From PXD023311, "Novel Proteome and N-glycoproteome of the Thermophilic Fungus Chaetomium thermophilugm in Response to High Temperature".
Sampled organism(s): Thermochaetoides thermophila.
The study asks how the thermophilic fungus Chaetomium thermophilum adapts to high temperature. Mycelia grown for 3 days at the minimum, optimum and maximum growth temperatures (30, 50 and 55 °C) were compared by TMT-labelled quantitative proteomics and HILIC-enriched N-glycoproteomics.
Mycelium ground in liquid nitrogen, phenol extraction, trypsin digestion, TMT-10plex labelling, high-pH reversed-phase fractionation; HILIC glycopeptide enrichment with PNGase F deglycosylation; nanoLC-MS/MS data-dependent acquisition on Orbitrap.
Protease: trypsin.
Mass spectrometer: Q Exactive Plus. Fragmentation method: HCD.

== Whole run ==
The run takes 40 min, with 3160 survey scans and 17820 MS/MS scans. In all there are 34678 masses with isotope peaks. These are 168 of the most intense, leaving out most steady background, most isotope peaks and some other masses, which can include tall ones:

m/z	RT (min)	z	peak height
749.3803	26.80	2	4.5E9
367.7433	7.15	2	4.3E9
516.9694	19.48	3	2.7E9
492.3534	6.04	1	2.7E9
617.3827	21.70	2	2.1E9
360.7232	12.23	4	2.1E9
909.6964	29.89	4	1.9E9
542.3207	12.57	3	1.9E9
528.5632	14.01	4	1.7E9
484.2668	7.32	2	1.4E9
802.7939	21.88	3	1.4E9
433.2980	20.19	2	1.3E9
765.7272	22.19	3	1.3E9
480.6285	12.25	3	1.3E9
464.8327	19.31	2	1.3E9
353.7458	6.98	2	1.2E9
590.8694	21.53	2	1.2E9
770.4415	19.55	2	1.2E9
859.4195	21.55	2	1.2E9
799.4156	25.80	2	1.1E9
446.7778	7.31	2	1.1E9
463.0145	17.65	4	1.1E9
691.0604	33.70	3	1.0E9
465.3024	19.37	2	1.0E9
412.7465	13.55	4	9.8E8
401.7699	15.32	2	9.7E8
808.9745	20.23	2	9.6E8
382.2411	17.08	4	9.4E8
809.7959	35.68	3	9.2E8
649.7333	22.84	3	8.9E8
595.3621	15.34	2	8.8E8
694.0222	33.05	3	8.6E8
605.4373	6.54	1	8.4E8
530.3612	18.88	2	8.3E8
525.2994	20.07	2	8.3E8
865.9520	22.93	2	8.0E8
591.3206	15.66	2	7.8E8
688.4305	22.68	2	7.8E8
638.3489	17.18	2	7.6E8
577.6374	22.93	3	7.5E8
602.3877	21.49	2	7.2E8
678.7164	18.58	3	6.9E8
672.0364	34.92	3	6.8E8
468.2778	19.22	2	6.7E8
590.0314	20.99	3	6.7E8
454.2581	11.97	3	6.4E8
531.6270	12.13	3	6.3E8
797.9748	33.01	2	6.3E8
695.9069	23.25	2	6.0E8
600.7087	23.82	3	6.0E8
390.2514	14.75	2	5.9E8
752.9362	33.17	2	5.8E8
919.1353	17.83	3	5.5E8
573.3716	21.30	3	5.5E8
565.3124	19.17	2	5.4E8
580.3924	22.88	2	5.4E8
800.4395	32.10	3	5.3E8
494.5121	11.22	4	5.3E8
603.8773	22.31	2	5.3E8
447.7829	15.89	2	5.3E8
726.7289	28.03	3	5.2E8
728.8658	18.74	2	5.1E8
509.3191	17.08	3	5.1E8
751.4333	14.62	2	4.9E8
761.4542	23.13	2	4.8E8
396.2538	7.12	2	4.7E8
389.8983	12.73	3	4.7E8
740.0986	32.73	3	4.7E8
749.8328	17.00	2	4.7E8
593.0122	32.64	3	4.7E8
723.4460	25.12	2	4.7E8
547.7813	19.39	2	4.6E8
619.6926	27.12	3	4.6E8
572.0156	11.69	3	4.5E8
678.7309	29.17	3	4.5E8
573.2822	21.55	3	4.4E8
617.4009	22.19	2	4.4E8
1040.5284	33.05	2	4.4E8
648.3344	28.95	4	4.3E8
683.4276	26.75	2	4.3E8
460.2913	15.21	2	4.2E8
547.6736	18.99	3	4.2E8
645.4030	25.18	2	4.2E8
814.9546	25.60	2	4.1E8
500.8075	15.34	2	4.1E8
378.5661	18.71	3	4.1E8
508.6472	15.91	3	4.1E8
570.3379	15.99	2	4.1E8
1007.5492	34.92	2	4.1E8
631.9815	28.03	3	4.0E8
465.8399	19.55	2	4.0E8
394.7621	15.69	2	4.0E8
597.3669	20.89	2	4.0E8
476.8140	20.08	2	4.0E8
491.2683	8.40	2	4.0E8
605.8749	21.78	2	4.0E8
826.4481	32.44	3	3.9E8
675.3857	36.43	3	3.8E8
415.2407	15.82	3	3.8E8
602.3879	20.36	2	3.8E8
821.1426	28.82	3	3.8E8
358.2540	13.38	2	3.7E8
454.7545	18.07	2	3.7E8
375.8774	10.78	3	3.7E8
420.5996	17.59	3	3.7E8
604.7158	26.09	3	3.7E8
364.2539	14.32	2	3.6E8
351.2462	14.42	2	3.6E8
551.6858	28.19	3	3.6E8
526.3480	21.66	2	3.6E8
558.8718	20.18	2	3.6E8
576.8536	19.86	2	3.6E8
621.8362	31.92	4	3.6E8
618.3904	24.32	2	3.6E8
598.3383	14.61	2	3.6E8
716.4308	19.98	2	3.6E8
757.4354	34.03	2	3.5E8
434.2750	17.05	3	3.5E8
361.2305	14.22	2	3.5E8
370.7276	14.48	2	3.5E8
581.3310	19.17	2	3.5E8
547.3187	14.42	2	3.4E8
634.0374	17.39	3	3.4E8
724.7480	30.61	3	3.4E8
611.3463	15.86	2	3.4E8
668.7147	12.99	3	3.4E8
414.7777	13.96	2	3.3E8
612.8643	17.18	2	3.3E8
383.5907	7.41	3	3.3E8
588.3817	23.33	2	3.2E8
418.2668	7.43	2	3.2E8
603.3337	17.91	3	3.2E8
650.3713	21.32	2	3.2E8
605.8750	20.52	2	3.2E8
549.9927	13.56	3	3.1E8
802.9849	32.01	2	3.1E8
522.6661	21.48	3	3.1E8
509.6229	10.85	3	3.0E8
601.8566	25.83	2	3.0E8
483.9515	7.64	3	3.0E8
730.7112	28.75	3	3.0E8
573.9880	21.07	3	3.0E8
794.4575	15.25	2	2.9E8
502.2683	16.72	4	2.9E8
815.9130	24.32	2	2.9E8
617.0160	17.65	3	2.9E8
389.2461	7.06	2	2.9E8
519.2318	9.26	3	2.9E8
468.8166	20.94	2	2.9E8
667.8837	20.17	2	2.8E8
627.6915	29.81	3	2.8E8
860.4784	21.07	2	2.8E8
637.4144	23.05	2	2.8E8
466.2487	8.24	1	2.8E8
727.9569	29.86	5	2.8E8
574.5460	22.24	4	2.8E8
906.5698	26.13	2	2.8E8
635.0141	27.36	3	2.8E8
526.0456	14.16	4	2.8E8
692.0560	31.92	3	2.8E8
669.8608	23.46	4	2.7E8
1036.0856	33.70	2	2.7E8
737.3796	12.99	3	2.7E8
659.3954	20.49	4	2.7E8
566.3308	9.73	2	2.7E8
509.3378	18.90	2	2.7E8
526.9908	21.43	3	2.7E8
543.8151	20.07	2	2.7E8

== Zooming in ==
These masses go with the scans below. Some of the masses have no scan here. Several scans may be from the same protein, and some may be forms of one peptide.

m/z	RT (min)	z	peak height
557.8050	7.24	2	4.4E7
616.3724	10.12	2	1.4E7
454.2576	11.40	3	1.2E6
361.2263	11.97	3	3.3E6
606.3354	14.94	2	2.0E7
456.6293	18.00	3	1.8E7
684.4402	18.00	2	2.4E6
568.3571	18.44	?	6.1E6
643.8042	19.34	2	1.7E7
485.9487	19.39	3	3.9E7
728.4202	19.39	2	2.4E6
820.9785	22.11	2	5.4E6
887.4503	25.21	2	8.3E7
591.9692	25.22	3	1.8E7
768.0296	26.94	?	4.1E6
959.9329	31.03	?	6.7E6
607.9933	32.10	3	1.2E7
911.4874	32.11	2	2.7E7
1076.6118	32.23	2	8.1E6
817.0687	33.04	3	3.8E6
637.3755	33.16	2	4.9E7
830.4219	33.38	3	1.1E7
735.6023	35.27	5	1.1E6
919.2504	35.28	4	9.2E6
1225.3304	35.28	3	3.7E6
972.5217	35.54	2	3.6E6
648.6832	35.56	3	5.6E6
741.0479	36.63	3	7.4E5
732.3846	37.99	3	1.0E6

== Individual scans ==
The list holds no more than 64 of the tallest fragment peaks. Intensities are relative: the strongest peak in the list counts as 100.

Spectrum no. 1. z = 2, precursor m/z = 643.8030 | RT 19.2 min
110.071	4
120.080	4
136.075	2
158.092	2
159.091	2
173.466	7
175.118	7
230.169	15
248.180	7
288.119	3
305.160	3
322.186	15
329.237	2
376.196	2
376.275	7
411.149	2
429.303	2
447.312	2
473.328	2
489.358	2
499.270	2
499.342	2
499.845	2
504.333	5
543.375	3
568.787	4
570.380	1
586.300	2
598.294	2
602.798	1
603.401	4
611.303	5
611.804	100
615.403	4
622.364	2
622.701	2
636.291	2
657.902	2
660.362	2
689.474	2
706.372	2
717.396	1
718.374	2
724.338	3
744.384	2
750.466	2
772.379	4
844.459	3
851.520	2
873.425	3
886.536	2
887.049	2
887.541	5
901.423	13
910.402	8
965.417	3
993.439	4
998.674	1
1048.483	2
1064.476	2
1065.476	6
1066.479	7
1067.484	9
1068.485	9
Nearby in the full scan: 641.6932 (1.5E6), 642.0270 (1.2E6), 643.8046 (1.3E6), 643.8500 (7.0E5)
Fragment ions: y1 = 175.118, y2 = 322.186, y5 = 724.338, y7 = 910.402, b6 = 965.417, y1-NH3 = 158.092, y2-NH3 = 305.160, b3-CH4SO = 499.270, b4-CH4SO = 586.300, b5-CH4SO = 772.379, b6-CH4SO = 901.423, b7-CH4SO = 1048.483, precursor-CH4SO^2 = 611.804, imm. F = 120.080, imm. W = 159.091, intact tag = 230.169
Best hit: (tmt)-M(ox)GESWEFR
Estimated confidence: strong
Next best: none found

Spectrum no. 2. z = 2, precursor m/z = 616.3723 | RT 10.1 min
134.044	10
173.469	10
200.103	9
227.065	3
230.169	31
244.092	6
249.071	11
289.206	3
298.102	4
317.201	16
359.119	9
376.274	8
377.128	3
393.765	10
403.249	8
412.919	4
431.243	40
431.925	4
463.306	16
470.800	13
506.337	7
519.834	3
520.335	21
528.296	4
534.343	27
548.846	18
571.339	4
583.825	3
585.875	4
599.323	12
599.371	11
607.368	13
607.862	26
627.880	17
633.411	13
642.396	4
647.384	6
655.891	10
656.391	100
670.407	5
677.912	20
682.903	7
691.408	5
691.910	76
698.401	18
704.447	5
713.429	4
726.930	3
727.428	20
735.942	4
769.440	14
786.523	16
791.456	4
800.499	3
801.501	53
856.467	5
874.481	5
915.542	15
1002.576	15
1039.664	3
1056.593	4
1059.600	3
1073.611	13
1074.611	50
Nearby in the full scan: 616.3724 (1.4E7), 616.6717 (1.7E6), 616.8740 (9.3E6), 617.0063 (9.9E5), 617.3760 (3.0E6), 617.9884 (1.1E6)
Fragment ions: y1 = 376.274, y2 = 463.306, y3 = 534.343, y4 = 633.411, y5 = 704.447, y6 = 801.501, y7 = 915.542, b1 = 317.201, b2 = 431.243, b3 = 528.296, b5 = 698.401, b6 = 769.440, b7 = 856.467, a1 = 289.206, a2 = 403.249, a5 = 670.407, precursor-H2O^2 = 607.368, precursor-NH3^2 = 607.862, intact tag = 230.169
Best hit: (tmt)-SNPAVASK(tmt)
Estimated confidence: very strong
Next best: none found

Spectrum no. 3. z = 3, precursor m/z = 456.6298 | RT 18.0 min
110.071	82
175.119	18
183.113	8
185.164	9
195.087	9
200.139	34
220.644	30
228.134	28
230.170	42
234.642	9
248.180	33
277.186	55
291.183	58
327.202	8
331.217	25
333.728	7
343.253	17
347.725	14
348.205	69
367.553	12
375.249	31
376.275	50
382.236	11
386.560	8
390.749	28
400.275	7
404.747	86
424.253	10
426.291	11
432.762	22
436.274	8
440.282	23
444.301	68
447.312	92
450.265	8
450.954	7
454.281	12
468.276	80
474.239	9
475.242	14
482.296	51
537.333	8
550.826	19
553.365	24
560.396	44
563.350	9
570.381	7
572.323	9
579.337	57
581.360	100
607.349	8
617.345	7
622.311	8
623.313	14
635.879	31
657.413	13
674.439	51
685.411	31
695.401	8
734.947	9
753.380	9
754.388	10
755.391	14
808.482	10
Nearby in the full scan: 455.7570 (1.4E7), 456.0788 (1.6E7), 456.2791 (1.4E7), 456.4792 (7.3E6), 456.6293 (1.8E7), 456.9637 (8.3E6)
Fragment ions: y1 = 376.275, y2 = 447.312, y3 = 560.396, y4 = 674.439, b1 = 343.253, b2 = 444.301, b3 = 581.360, b3^2 = 291.183, b4^2 = 347.725, b5 = 808.482, b5^2 = 404.747, y4-NH3 = 657.413, y6-NH3^2 = 454.281, b2-H2O = 426.291, b3-H2O = 563.350, a3 = 553.365, precursor-NH3^3 = 450.954, internal LN-CO = 200.139, internal LN = 228.134, imm. H = 110.071, intact tag = 230.170
Best hit: (tmt)-ITHLNLAK(tmt)
Estimated confidence: very strong
Next best: none found

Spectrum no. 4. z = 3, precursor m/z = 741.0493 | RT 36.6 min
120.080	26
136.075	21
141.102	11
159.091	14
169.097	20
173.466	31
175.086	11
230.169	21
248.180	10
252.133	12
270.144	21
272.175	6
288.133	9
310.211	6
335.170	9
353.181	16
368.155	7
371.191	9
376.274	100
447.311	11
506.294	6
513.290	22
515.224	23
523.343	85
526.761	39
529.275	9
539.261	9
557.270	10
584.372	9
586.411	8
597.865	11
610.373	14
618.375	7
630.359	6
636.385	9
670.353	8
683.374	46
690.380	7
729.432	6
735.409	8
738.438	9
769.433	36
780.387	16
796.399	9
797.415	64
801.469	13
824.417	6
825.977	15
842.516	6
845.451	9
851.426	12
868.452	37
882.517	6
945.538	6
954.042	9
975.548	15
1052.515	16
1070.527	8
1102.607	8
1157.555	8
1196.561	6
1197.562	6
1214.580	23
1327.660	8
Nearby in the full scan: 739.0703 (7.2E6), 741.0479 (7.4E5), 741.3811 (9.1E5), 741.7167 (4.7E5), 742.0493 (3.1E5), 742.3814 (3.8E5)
Fragment ions: -
Best hit: no reliable match

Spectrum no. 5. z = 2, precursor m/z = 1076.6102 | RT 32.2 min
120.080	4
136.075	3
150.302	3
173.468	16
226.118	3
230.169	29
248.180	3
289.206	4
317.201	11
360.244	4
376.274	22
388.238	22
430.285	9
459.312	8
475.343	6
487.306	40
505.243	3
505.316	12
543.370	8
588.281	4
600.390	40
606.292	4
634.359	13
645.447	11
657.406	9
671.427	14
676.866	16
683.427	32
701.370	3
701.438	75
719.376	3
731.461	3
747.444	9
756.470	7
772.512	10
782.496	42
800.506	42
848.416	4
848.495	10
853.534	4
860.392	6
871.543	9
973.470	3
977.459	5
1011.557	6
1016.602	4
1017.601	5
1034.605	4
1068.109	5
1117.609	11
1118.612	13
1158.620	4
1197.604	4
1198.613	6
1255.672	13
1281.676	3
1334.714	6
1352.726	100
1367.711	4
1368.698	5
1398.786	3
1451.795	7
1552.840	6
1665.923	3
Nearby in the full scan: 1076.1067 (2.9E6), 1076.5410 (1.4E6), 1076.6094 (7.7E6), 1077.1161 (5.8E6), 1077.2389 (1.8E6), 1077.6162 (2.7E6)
Fragment ions: y1 = 376.274, y2 = 505.316, y3 = 634.359, y4 = 747.444, y5 = 848.495, y6 = 1011.557, y7 = 1158.620, y8 = 1255.672, y9 = 1352.726, y9^2 = 676.866, y10 = 1451.795, y11 = 1552.840, y12 = 1665.923, b1 = 317.201, b2 = 388.238, b3 = 487.306, b4 = 600.390, b5 = 701.438, b6 = 800.506, y9-H2O = 1334.714, b5-H2O = 683.427, b6-H2O = 782.496, a1 = 289.206, a2 = 360.244, a3 = 459.312, a6 = 772.512, precursor-NH3^2 = 1068.109, internal PPFY = 505.243, internal PPFYT = 606.292, internal PPFYTI = 719.376, imm. F = 120.080, imm. Y = 136.075, intact tag = 230.169
Best hit: (tmt)-SAVLTVPPFYTIEEK(tmt)
Estimated confidence: strong
Next best: none found

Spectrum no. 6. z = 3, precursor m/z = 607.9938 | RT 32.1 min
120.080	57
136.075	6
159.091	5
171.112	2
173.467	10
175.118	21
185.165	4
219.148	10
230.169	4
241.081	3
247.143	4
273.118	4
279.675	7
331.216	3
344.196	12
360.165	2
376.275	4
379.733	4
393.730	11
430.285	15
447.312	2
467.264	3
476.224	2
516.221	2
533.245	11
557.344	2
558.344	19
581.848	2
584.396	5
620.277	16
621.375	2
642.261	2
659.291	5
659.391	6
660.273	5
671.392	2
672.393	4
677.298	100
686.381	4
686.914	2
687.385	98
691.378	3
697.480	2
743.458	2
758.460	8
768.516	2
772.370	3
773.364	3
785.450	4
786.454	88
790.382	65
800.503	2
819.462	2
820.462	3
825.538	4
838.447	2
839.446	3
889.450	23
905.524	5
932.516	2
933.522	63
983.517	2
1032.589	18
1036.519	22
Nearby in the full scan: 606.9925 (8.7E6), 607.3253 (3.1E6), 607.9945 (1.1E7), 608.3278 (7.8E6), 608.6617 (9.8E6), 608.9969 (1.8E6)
Fragment ions: y1 = 175.118, y3 = 476.224, y4 = 533.245, y5 = 620.277, y6 = 677.298, y7 = 790.382, y8 = 889.450, y9 = 1036.519, b1 = 331.216, b2 = 430.285, b3 = 558.344, b4 = 687.385, b5 = 786.454, b6 = 933.522, b7 = 1032.589, y2-NH3 = 273.118, y4-NH3 = 516.221, y6-H2O = 659.291, y6-NH3 = 660.273, y7-H2O = 772.370, a4 = 659.391, a5 = 758.460, a6 = 905.524, internal LG = 171.112, internal VF-CO = 219.148, internal VF = 247.143, imm. F = 120.080, imm. W = 159.091, intact tag = 230.169
Best hit: (tmt)-TVQEVFVLGSGWDR
Estimated confidence: very strong
Next best: none found

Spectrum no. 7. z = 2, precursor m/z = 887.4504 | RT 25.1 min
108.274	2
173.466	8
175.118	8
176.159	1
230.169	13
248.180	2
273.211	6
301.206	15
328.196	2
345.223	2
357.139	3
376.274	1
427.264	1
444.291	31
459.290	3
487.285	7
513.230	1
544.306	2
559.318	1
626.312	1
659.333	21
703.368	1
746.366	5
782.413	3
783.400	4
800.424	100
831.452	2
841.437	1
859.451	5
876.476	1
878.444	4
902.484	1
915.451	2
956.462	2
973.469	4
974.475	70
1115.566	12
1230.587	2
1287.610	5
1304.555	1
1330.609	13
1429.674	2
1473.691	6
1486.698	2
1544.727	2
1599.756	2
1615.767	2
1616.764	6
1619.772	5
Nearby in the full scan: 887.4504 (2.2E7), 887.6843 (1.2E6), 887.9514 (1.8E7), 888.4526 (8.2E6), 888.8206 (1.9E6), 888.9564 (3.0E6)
Fragment ions: y1 = 175.118, y3 = 345.223, y4 = 444.291, y5 = 559.318, y7 = 703.368, y8 = 800.424, y9 = 915.451, y11 = 1115.566, y12 = 1230.587, y13 = 1287.610, y14 = 1473.691, b1 = 301.206, b2 = 487.285, b3 = 544.306, b4 = 659.333, b5 = 746.366, b6 = 859.451, b7 = 974.475, b11 = 1330.609, b12 = 1429.674, b13 = 1486.698, y3-NH3 = 328.196, y4-NH3 = 427.264, y8-H2O = 782.413, y8-NH3 = 783.400, b6-H2O = 841.437, b7-H2O = 956.462, a1 = 273.211, a2 = 459.290, a6 = 831.452, precursor-H2O^2 = 878.444, internal DPSG = 357.139, internal PSGDVG = 513.230, intact tag = 230.169
Best hit: (tmt)-AWGDSLDPSGDVGIR
Estimated confidence: very strong
Next best: none found

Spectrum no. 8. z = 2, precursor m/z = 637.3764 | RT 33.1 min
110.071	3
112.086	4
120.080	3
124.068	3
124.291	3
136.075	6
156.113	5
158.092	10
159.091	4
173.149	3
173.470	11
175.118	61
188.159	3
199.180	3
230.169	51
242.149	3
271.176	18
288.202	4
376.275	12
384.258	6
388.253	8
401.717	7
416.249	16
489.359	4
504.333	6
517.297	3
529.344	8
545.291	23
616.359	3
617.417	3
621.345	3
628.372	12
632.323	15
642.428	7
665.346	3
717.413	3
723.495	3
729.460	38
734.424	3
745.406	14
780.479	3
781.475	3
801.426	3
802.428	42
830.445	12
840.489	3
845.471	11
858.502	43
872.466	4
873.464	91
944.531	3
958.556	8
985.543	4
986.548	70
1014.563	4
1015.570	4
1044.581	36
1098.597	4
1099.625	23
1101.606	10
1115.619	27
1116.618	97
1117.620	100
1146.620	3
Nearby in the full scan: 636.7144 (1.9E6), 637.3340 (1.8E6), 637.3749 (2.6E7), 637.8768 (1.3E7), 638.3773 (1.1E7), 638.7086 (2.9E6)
Fragment ions: y1 = 175.118, y2 = 288.202, y5 = 529.344, y6 = 642.428, y7 = 729.460, y8 = 858.502, b1 = 416.249, b2 = 545.291, b3 = 632.323, b4 = 745.406, b5 = 802.428, b6 = 873.464, b7 = 986.548, b8 = 1099.625, y1-NH3 = 158.092, y2-NH3 = 271.176, y3-NH3 = 384.258, y8-H2O = 840.489, a1 = 388.253, a2 = 517.297, a4 = 717.413, a6 = 845.471, a7 = 958.556, precursor-H2O^2 = 628.372, internal LGA = 242.149, imm. R-NH3 = 112.086, imm. W = 159.091, intact tag = 230.169
Best hit: (tmt)-WESLGALLR
Estimated confidence: very strong
Next best: none found
Probably mixed in: (tmt)-VGDSLEIAIYLQK(tmt) (3+, m/z 636.38): y1 = 376.275, y2 = 504.333, y3 = 617.417, y4 = 780.479, b6 = 830.445, b8 = 1014.563

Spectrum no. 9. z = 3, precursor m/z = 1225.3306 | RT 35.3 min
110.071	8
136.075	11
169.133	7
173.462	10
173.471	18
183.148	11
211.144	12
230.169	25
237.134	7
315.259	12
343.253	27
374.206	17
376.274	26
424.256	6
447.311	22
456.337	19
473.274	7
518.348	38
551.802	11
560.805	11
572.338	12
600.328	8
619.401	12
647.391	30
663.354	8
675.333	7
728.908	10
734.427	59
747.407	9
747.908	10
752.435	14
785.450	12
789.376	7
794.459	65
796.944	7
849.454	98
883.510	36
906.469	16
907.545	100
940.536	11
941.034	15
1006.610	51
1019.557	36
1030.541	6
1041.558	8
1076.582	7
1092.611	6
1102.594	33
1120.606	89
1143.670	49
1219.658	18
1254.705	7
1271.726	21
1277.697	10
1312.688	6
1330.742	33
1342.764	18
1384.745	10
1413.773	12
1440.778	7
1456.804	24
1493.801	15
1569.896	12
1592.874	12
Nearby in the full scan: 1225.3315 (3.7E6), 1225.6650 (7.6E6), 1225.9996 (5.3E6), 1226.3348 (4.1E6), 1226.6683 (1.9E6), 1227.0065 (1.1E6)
Fragment ions: y1 = 376.274, y2 = 447.311, y3 = 518.348, y4 = 647.391, y5 = 794.459, y6 = 907.545, y7 = 1006.610, y8 = 1143.670, y8^2 = 572.338, y9 = 1271.726, y10 = 1342.764, y11 = 1456.804, y11^2 = 728.908, y12 = 1569.896, y12^2 = 785.450, y14^2 = 883.510, y15^2 = 940.536, y17^2 = 1041.558, y21^2 = 1277.697, b1 = 343.253, b2 = 456.337, b3 = 619.401, b4 = 734.427, b5 = 849.454, b6 = 906.469, b7 = 1019.557, b8 = 1120.606, b10 = 1330.742, b11 = 1493.801, b12 = 1592.874, b24^2 = 1440.778, y9-NH3 = 1254.705, b8-H2O = 1102.594, a1 = 315.259, a8 = 1092.611, precursor-NH3^3 = 1219.658, internal PI-CO = 183.148, internal PI = 211.144, internal HV = 237.134, internal PIY = 374.206, internal NPVL = 424.256, internal PIYV = 473.274, internal PIYVSD = 675.333, imm. H = 110.071, imm. Y = 136.075, intact tag = 230.169, y15^2+i = 941.034
Best hit: (tmt)-ILYDN(deam)GLTPIYVSDNPVLNAQHVLFEAAK(tmt)
Estimated confidence: very strong
Next best: none found

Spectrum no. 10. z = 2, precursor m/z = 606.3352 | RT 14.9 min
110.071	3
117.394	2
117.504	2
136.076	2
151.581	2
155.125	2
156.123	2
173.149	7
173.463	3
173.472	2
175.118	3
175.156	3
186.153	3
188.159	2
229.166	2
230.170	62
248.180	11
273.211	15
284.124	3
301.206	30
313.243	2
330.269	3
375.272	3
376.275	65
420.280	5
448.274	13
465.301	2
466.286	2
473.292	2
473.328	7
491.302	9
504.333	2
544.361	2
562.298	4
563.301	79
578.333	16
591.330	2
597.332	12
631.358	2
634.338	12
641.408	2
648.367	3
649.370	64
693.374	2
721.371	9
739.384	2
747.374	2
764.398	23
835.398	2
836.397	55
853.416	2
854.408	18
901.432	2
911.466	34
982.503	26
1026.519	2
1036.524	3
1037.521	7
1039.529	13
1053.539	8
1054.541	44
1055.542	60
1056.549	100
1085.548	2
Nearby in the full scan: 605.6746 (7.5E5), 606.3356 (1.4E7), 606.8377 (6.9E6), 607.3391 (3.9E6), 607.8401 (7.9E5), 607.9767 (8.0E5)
Fragment ions: y1 = 376.275, y2 = 491.302, y3 = 578.333, y4 = 649.370, y5 = 764.398, y6 = 911.466, b1 = 301.206, b2 = 448.274, b3 = 563.301, b4 = 634.338, b5 = 721.371, b6 = 836.397, y2-H2O = 473.292, y4-H2O = 631.358, y5-NH3 = 747.374, a1 = 273.211, a2 = 420.280, a5 = 693.374, precursor-H2O^2 = 597.332, intact tag = 230.170
Best hit: (tmt)-AFDASDK(tmt)
Estimated confidence: very strong
Next best: none found

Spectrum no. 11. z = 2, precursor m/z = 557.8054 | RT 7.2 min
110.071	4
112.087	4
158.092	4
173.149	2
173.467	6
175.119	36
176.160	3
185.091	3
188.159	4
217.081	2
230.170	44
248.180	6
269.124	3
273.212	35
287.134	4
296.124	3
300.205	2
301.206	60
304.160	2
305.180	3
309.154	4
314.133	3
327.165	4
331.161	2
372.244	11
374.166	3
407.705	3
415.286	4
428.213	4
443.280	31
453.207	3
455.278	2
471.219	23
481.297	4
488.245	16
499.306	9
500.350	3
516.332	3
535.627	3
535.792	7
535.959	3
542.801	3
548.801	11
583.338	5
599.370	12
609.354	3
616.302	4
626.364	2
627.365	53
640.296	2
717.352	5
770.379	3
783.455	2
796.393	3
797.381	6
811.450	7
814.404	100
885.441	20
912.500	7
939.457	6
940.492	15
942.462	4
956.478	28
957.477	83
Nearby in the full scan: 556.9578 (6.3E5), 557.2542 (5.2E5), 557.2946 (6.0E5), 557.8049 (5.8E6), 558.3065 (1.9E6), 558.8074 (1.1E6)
Fragment ions: y1 = 175.119, y2 = 304.160, y4 = 488.245, y5 = 616.302, y6 = 717.352, y7 = 814.404, y7^2 = 407.705, b1 = 301.206, b3 = 499.306, b4 = 627.365, b6 = 811.450, b7 = 940.492, y1-NH3 = 158.092, y2-NH3 = 287.134, y3-NH3 = 374.166, y4-NH3 = 471.219, y7-H2O = 796.393, y7-NH3 = 797.381, b3-H2O = 481.297, b4-H2O = 609.354, a1 = 273.212, a4 = 599.370, a6 = 783.455, a7 = 912.500, precursor-H2O^2 = 548.801, internal PS = 185.091, internal SE = 217.081, internal PSE-H2O = 296.124, internal PTQ-H2O = 309.154, internal PSE = 314.133, internal PTQ = 327.165, internal PTQPSE = 640.296, imm. R-NH3 = 112.087, intact tag = 230.170
Best hit: (tmt)-APTQPSER
Estimated confidence: very strong
Next best: none found

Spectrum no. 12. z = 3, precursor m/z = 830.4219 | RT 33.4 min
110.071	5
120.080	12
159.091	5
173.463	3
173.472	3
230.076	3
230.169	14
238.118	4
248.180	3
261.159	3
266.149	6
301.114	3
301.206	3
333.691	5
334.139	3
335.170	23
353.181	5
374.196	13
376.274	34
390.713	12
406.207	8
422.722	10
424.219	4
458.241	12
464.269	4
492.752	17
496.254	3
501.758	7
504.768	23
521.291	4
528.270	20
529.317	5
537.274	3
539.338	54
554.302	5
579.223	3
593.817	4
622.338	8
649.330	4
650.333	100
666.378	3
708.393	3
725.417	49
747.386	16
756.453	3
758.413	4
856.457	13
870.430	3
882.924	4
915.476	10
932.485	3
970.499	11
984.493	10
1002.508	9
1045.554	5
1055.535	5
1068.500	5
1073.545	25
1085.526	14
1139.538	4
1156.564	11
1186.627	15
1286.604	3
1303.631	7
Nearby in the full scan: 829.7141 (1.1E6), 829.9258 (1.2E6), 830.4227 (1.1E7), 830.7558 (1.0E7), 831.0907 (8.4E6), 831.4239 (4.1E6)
Fragment ions: y1 = 376.274, y2 = 539.338, y3 = 725.417, y4 = 856.457, y5 = 970.499, y6 = 1085.526, y7 = 1156.564, y8 = 1303.631, b1 = 301.206, b2 = 464.269, b3 = 521.291, b4 = 650.333, b5 = 747.386, b7 = 915.476, b8 = 1002.508, b9 = 1073.545, b10 = 1186.627, y3-NH3 = 708.393, y6-NH3 = 1068.500, y7-NH3 = 1139.538, y8-NH3 = 1286.604, b8-H2O = 984.493, b9-H2O = 1055.535, a4 = 622.338, a9 = 1045.554, internal DN = 230.076, internal LF = 261.159, internal PPA = 266.149, internal ADN = 301.114, internal FAD = 334.139, internal PPAS = 353.181, internal PPASA = 424.219, imm. F = 120.080, imm. W = 159.091, intact tag = 230.169
Best hit: (tmt)-AYGEPPASALFADNMWYK(tmt)
Estimated confidence: very strong
Next best: none found

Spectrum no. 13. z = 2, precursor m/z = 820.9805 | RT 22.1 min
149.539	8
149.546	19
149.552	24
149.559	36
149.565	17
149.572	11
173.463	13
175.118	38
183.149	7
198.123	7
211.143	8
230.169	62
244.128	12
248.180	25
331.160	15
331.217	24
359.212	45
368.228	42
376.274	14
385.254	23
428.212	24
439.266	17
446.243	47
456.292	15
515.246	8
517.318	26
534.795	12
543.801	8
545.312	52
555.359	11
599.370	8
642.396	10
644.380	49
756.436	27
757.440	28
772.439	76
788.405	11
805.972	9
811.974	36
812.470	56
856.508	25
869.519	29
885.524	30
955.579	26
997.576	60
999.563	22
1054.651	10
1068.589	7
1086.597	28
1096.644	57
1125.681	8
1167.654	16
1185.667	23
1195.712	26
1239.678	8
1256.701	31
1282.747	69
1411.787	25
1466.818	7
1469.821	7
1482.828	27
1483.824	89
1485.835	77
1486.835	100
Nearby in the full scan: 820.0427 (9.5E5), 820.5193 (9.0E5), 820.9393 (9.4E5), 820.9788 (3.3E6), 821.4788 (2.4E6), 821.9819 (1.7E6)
Fragment ions: y1 = 175.118, y3 = 385.254, y4 = 456.292, y5 = 555.359, y6 = 642.396, y7 = 756.436, y8 = 869.519, y9 = 997.576, y10 = 1096.644, y11 = 1195.712, y12 = 1282.747, b1 = 359.212, b2 = 446.243, b3 = 545.312, b4 = 644.380, b5 = 772.439, b6 = 885.524, b7 = 999.563, b8 = 1086.597, b9 = 1185.667, b10 = 1256.701, y3-NH3 = 368.228, y4-NH3 = 439.266, b8-H2O = 1068.589, b9-H2O = 1167.654, b10-NH3 = 1239.678, a1 = 331.217, a3 = 517.318, precursor-H2O^2 = 811.974, precursor-NH3^2 = 812.470, internal PL-CO = 183.149, internal PL = 211.143, intact tag = 230.169
Best hit: (tmt)-ESVVQINSVAPLR
Estimated confidence: very strong
Next best: none found

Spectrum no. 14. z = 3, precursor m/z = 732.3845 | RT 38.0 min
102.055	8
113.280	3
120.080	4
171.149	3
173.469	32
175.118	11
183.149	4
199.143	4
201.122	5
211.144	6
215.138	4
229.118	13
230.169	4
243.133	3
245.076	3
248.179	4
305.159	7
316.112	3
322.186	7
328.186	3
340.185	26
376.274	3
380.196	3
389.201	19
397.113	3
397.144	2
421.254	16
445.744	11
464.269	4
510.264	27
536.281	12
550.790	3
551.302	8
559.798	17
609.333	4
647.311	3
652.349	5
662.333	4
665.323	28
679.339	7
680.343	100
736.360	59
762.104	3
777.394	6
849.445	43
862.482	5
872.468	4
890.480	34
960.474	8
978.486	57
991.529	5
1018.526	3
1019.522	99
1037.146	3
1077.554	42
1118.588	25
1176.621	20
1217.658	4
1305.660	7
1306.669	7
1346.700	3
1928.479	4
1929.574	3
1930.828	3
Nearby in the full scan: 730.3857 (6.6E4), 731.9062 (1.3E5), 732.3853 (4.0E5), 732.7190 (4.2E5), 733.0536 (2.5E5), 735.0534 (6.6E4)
Fragment ions: y1 = 175.118, y2 = 322.186, y3 = 421.254, y4 = 536.281, y5 = 665.323, y6 = 736.360, y7 = 849.445, y8 = 978.486, y9 = 1077.554, y10 = 1176.621, y11 = 1305.660, b2 = 464.269, b3 = 551.302, b4 = 680.343, b5 = 777.394, b6 = 890.480, b7 = 1019.522, b8 = 1118.588, b9 = 1217.658, b10 = 1346.700, y2-NH3 = 305.159, y5-H2O = 647.311, y8-H2O = 960.474, b4-H2O = 662.333, b6-H2O = 872.468, a4 = 652.349, a6 = 862.482, a7 = 991.529, internal VV-CO = 171.149, internal PL-CO = 183.149, internal VV = 199.143, internal EV-CO = 201.122, internal PL = 211.144, internal LE-CO = 215.138, internal EV = 229.118, internal LE = 243.133, internal ED = 245.076, internal AED = 316.112, internal EVV = 328.186, internal EPL = 340.185, imm. E = 102.055, imm. F = 120.080, intact tag = 230.169, y11+i = 1306.669
Best hit: (tmt)-SFSEPLEVVELAEDVFR
Estimated confidence: very strong
Next best: none found

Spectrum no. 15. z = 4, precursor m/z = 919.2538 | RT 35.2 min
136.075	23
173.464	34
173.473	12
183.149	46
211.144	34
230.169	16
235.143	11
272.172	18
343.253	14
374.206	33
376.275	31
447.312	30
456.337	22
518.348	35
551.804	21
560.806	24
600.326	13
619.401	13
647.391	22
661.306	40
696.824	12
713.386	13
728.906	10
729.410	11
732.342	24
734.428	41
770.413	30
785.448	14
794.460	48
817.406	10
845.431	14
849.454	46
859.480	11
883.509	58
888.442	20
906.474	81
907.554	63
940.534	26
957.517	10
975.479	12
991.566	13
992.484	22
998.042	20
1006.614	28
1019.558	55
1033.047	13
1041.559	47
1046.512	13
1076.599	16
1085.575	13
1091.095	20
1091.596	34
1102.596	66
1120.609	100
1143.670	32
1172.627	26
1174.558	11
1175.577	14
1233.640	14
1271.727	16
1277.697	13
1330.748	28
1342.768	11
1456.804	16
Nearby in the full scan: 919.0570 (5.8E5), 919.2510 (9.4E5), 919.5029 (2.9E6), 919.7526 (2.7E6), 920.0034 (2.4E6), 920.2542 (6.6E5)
Same neutral mass as scan 9, in a different charge state and at about the same time. The peaks in common include scan 9's y10, y11, y11^2, y12^2, y14^2, y15^2, y17^2 and y21^2.
Fragment ions: y1 = 376.275, y2 = 447.312, y3 = 518.348, y4 = 647.391, y5 = 794.460, y7 = 1006.614, y8 = 1143.670, y9 = 1271.727, y10 = 1342.768, y11 = 1456.804, y11^2 = 728.906, y12^2 = 785.448, y14^2 = 883.509, y15^2 = 940.534, y16^2 = 998.042, y17^2 = 1041.559, y18^2 = 1091.095, y19^2 = 1172.627, y21^2 = 1277.697, b1 = 343.253, b2 = 456.337, b3 = 619.401, b4 = 734.428, b5 = 849.454, b6 = 906.474, b7 = 1019.558, b8 = 1120.609, b10 = 1330.748, y17-NH3^2 = 1033.047, b8-H2O = 1102.596, a7 = 991.566, internal PI-CO = 183.149, internal PI = 211.144, internal PIY = 374.206, imm. Y = 136.075, intact tag = 230.169, y11^2+i = 729.410, y18^2+i = 1091.596
Best hit: (tmt)-ILYDN(deam)GLTPIYVSDNPVLNAQHVLFEAAK(tmt)
Estimated confidence: very strong
Next best: none found

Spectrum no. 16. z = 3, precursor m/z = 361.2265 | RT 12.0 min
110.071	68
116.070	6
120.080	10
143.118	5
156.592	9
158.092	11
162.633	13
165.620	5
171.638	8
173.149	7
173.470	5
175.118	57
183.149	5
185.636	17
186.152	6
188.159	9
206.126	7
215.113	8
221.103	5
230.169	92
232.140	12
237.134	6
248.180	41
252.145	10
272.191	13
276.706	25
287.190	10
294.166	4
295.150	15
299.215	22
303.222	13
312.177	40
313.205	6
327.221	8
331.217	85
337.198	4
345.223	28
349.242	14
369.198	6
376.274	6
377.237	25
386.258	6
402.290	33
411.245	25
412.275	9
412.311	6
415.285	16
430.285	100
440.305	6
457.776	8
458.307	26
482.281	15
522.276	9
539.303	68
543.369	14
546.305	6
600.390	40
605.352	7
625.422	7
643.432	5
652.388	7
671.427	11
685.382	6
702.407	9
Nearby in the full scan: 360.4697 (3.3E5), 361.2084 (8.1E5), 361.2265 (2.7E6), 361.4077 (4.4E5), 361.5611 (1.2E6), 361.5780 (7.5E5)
Fragment ions: y1 = 175.118, y2 = 312.177, y2^2 = 156.592, y3 = 411.245, y3^2 = 206.126, y4 = 482.281, y5 = 539.303, y6 = 652.388, b1 = 331.217, b2 = 430.285, b3 = 543.369, b4 = 600.390, b5 = 671.427, y1-NH3 = 158.092, y2-H2O = 294.166, y2-NH3 = 295.150, y5-NH3 = 522.276, b2-H2O = 412.275, a1 = 303.222, a2 = 402.290, a5 = 643.432, internal VH = 237.134, imm. H = 110.071, intact tag = 230.169
Best hit: (tmt)-TVLGAVHR
Estimated confidence: very strong
Next best: none found

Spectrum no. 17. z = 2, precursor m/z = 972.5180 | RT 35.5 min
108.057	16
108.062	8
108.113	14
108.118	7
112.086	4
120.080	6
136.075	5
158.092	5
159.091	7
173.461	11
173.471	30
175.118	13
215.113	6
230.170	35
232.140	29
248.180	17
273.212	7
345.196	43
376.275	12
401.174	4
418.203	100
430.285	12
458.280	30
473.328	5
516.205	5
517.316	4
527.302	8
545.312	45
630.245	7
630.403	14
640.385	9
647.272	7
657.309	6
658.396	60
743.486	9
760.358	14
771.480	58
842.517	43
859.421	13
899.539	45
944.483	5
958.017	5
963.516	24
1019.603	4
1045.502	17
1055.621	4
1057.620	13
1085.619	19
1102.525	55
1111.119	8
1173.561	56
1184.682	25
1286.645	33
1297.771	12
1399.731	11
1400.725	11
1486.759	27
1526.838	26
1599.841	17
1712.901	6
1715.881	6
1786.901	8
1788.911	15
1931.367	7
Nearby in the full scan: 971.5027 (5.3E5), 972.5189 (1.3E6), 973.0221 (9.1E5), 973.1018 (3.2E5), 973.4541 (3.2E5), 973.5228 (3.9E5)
Fragment ions: y1 = 175.118, y2 = 232.140, y4 = 418.203, y6 = 647.272, y7 = 760.358, y8 = 859.421, y9 = 1045.502, y10 = 1102.525, y11 = 1173.561, y12 = 1286.645, y13 = 1399.731, y14 = 1486.759, y15 = 1599.841, b1 = 345.196, b2 = 458.280, b3 = 545.312, b4 = 658.396, b5 = 771.480, b6 = 842.517, b7 = 899.539, b8 = 1085.619, b9 = 1184.682, b10 = 1297.771, b12 = 1526.838, b14 = 1712.901, y1-NH3 = 158.092, y2-NH3 = 215.113, y4-NH3 = 401.174, y5-NH3 = 516.205, y6-NH3 = 630.245, b3-H2O = 527.302, b4-H2O = 640.385, a2 = 430.285, a3 = 517.316, a4 = 630.403, a5 = 743.486, a8 = 1057.620, precursor-H2O^2 = 963.516, imm. R-NH3 = 112.086, imm. W = 159.091, intact tag = 230.170, y13+i = 1400.725
Best hit: (tmt)-DLSLLAGWVLNN(deam)GEGR
Estimated confidence: very strong
Next best: none found

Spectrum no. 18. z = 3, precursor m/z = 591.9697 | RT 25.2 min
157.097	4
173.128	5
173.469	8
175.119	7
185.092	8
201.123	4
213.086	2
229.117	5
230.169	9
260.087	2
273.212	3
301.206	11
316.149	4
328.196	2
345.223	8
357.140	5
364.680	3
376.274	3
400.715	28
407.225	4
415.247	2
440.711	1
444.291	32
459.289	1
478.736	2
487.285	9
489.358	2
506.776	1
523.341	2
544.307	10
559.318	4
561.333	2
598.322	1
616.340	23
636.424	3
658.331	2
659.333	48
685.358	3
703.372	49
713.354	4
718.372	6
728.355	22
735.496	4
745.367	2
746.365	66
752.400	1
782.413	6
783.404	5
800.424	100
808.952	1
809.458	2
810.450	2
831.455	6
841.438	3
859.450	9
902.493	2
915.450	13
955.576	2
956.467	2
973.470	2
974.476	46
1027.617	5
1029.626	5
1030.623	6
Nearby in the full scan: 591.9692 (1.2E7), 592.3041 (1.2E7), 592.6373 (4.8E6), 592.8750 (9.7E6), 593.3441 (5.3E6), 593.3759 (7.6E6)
Same neutral mass as scan 7, at another charge and at about the same time. The peaks in common include scan 7's b7, y1, y3, y4, y5, y7, y8 and y9.
Fragment ions: y1 = 175.119, y3 = 345.223, y4 = 444.291, y5 = 559.318, y6 = 616.340, y7 = 703.372, y8 = 800.424, y8^2 = 400.715, y9 = 915.450, b1 = 301.206, b2 = 487.285, b3 = 544.307, b4 = 659.333, b5 = 746.365, b6 = 859.450, b7 = 974.476, y3-NH3 = 328.196, y7-H2O = 685.358, y8-H2O = 782.413, y8-NH3 = 783.404, b5-H2O = 728.355, b6-H2O = 841.438, b7-H2O = 956.467, a1 = 273.212, a2 = 459.289, a5 = 718.372, a6 = 831.455, internal VG = 157.097, internal SL-CO = 173.128, internal PS = 185.092, internal SL = 201.123, internal DP = 213.086, internal LD = 229.117, internal GDS = 260.087, internal DSL = 316.149, internal DPSG = 357.140, intact tag = 230.169
Best hit: (tmt)-AWGDSLDPSGDVGIR
Estimated confidence: very strong
Next best: none found

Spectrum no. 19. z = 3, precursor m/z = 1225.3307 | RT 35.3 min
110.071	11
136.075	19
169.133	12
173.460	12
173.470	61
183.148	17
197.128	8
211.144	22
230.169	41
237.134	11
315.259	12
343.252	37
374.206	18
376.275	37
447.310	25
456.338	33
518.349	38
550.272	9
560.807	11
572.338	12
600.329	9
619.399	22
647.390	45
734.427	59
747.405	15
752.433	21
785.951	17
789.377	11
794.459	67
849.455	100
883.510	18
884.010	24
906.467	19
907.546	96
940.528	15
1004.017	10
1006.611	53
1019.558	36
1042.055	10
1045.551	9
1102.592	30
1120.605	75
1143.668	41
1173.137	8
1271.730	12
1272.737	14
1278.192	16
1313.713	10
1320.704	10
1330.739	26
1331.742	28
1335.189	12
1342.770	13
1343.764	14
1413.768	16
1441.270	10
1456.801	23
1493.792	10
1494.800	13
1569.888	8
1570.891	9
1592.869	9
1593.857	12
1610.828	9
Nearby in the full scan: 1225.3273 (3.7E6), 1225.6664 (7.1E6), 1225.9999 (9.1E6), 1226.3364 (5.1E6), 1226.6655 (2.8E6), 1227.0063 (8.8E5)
The same precursor as scan 9 and at about the same time. Recurring here: that scan's y8, y8^2, y9, y10, y11, y12, y14^2 and y15^2.
Fragment ions: y1 = 376.275, y2 = 447.310, y3 = 518.349, y4 = 647.390, y5 = 794.459, y6 = 907.546, y7 = 1006.611, y8 = 1143.668, y8^2 = 572.338, y9 = 1271.730, y10 = 1342.770, y11 = 1456.801, y12 = 1569.888, y14^2 = 883.510, y15^2 = 940.528, b1 = 343.252, b2 = 456.338, b3 = 619.399, b4 = 734.427, b5 = 849.455, b6 = 906.467, b7 = 1019.558, b8 = 1120.605, b10 = 1330.739, b11 = 1493.792, b12 = 1592.869, b8-H2O = 1102.592, b10-NH3 = 1313.713, a1 = 315.259, internal PV-CO = 169.133, internal PI-CO = 183.148, internal PV = 197.128, internal PI = 211.144, internal HV = 237.134, internal PIY = 374.206, imm. H = 110.071, imm. Y = 136.075, intact tag = 230.169, y14^2+i = 884.010, y9+i = 1272.737, b10+i = 1331.742, y10+i = 1343.764, b11+i = 1494.800, y12+i = 1570.891
Best hit: (tmt)-ILYDN(deam)GLTPIYVSDNPVLNAQHVLFEAAK(tmt)
Estimated confidence: very strong
Next best: none found

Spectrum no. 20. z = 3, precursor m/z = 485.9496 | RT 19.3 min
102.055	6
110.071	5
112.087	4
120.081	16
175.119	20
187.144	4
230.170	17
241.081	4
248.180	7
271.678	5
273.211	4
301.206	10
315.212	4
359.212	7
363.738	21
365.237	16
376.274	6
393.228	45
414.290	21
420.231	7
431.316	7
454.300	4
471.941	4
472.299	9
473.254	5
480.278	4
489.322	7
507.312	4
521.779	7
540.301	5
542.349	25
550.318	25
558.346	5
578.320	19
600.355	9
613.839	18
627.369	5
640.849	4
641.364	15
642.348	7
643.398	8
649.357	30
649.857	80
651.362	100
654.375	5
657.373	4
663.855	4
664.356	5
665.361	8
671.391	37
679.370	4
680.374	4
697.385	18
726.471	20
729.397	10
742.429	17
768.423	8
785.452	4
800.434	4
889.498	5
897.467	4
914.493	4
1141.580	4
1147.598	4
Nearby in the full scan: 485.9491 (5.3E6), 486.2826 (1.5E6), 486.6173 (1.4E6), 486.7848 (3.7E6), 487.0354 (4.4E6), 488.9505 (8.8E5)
Fragment ions: y1 = 175.119, y7 = 785.452, y7^2 = 393.228, y8 = 914.493, y9^2 = 521.779, y10^2 = 578.320, b1 = 301.206, b2 = 414.290, b3 = 542.349, b4 = 671.391, b5 = 742.429, y6-NH3 = 697.385, y7-NH3 = 768.423, y8-NH3 = 897.467, a1 = 273.211, a4 = 643.398, precursor-NH3^3 = 480.278, imm. E = 102.055, imm. R-NH3 = 112.087, intact tag = 230.170
Best hit: (tmt)-ALQEALDLPTR
Estimated confidence: very strong
Next best: none found

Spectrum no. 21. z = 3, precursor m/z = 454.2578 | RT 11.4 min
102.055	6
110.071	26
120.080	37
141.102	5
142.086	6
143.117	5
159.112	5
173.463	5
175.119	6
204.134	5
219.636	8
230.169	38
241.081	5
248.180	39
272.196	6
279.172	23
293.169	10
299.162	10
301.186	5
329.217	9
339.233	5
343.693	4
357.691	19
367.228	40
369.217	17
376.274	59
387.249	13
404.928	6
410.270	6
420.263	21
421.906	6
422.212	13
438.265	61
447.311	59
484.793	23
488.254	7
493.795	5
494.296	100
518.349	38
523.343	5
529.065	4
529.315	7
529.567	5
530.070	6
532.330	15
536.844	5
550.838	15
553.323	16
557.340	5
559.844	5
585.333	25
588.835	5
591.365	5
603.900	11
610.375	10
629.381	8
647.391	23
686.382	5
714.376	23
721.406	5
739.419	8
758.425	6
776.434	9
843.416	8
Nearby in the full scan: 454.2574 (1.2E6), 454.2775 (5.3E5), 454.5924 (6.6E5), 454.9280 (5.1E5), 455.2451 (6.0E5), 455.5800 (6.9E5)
Fragment ions: y1 = 376.274, y2 = 447.311, y3 = 518.349, y4 = 647.391, y5 = 776.434, b1 = 367.228, b2 = 438.265, b2^2 = 219.636, b3 = 585.333, b3^2 = 293.169, b4 = 714.376, b4^2 = 357.691, b5 = 843.416, b5^2 = 422.212, y4-H2O = 629.381, y5-H2O = 758.425, a1 = 339.233, a2 = 410.270, a3 = 557.340, a4 = 686.382, imm. E = 102.055, imm. H = 110.071, imm. F = 120.080, intact tag = 230.169
Best hit: (tmt)-HAFEQ(deam)AAK(tmt)
Estimated confidence: very strong
Next best: none found

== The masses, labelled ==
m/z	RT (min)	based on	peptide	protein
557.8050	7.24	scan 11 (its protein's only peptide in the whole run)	(tmt)-APTQPSER	Acyltransferase-like protein (G0SH37) (rests on one peptide)
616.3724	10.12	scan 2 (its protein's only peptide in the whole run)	(tmt)-SNPAVASK(tmt)	Putative 37S ribosomal protein (G0SGM5) (rests on one peptide)
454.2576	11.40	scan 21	(tmt)-HAFEQ(deam)AAK(tmt)	Amidohydrolase-related domain-containing protein (G0S318)
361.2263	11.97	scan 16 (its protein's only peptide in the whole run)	(tmt)-TVLGAVHR	von willebrand factor (VWF) type A domain-containing protein (G0RYK3) (rests on one peptide)
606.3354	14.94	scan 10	(tmt)-AFDASDK(tmt)	Heat shock protein 70-like protein (G0S1X9)
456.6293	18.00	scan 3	(tmt)-ITHLNLAK(tmt)	F-box domain-containing protein (G0RYH8)
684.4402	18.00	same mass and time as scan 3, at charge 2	(tmt)-ITHLNLAK(tmt)	F-box domain-containing protein (G0RYH8)
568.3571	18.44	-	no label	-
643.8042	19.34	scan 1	(tmt)-M(ox)GESWEFR	Amidohydrolase-related domain-containing protein (G0S318)
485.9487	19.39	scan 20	(tmt)-ALQEALDLPTR	Putative COP9 signalosome protein (G0SD66)
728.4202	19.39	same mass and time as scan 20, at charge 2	(tmt)-ALQEALDLPTR	Putative COP9 signalosome protein (G0SD66)
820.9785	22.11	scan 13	(tmt)-ESVVQINSVAPLR	Putative COP9 signalosome protein (G0SD66)
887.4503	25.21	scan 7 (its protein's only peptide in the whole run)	(tmt)-AWGDSLDPSGDVGIR	Redoxin domain-containing protein (G0S2K2) (rests on one peptide)
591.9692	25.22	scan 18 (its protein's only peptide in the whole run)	(tmt)-AWGDSLDPSGDVGIR	Redoxin domain-containing protein (G0S2K2) (rests on one peptide)
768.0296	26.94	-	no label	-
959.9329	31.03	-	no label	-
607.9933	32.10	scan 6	(tmt)-TVQEVFVLGSGWDR	Heat shock protein 70-like protein (G0S1X9)
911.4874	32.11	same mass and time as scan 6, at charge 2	(tmt)-TVQEVFVLGSGWDR	Heat shock protein 70-like protein (G0S1X9)
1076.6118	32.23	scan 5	(tmt)-SAVLTVPPFYTIEEK(tmt)	Heat shock protein 70-like protein (G0S1X9)
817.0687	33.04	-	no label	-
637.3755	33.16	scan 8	(tmt)-WESLGALLR	Amidohydrolase-related domain-containing protein (G0S318)
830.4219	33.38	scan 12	(tmt)-AYGEPPASALFADNMWYK(tmt)	Amidohydrolase-related domain-containing protein (G0S318)
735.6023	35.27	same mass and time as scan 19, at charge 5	(tmt)-ILYDN(deam)GLTPIYVSDNPVLNAQHVLFEAAK(tmt)	Amidohydrolase-related domain-containing protein (G0S318)
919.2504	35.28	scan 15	(tmt)-ILYDN(deam)GLTPIYVSDNPVLNAQHVLFEAAK(tmt)	Amidohydrolase-related domain-containing protein (G0S318)
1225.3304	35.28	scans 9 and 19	(tmt)-ILYDN(deam)GLTPIYVSDNPVLNAQHVLFEAAK(tmt)	Amidohydrolase-related domain-containing protein (G0S318)
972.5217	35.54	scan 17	(tmt)-DLSLLAGWVLNN(deam)GEGR	Amidohydrolase-related domain-containing protein (G0S318)
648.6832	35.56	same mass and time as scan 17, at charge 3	(tmt)-DLSLLAGWVLNN(deam)GEGR	Amidohydrolase-related domain-containing protein (G0S318)
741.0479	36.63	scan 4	no label	-
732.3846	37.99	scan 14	(tmt)-SFSEPLEVVELAEDVFR	F-box domain-containing protein (G0RYH8)

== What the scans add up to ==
- Scans 1, 8, 9, 12, 15, 17, 19 and 21: 6 peptides of Amidohydrolase-related domain-containing protein (CTHT_0019320, G0S318, Chaetomium thermophilum). These scans cover residues 316-331, 361-369, 435-452, 465-493 and 910-925 of its 984 residues.
- Scans 3 and 14: 2 peptides of F-box domain-containing protein (CTHT_0006740, G0RYH8, Chaetomium thermophilum). These scans cover residues 441-448 and 596-612 of its 687 residues.
- Scans 5, 6 and 10: 3 peptides of Heat shock protein 70-like protein (CTHT_0015230, G0S1X9, Chaetomium thermophilum). These scans cover residues 179-193, 270-283 and 688-694 of its 1037 residues.
- Scans 13 and 20: 2 peptides of Putative COP9 signalosome protein (CTHT_0059120, G0SD66, Chaetomium thermophilum). These scans cover residues 119-129 and 153-165 of its 367 residues.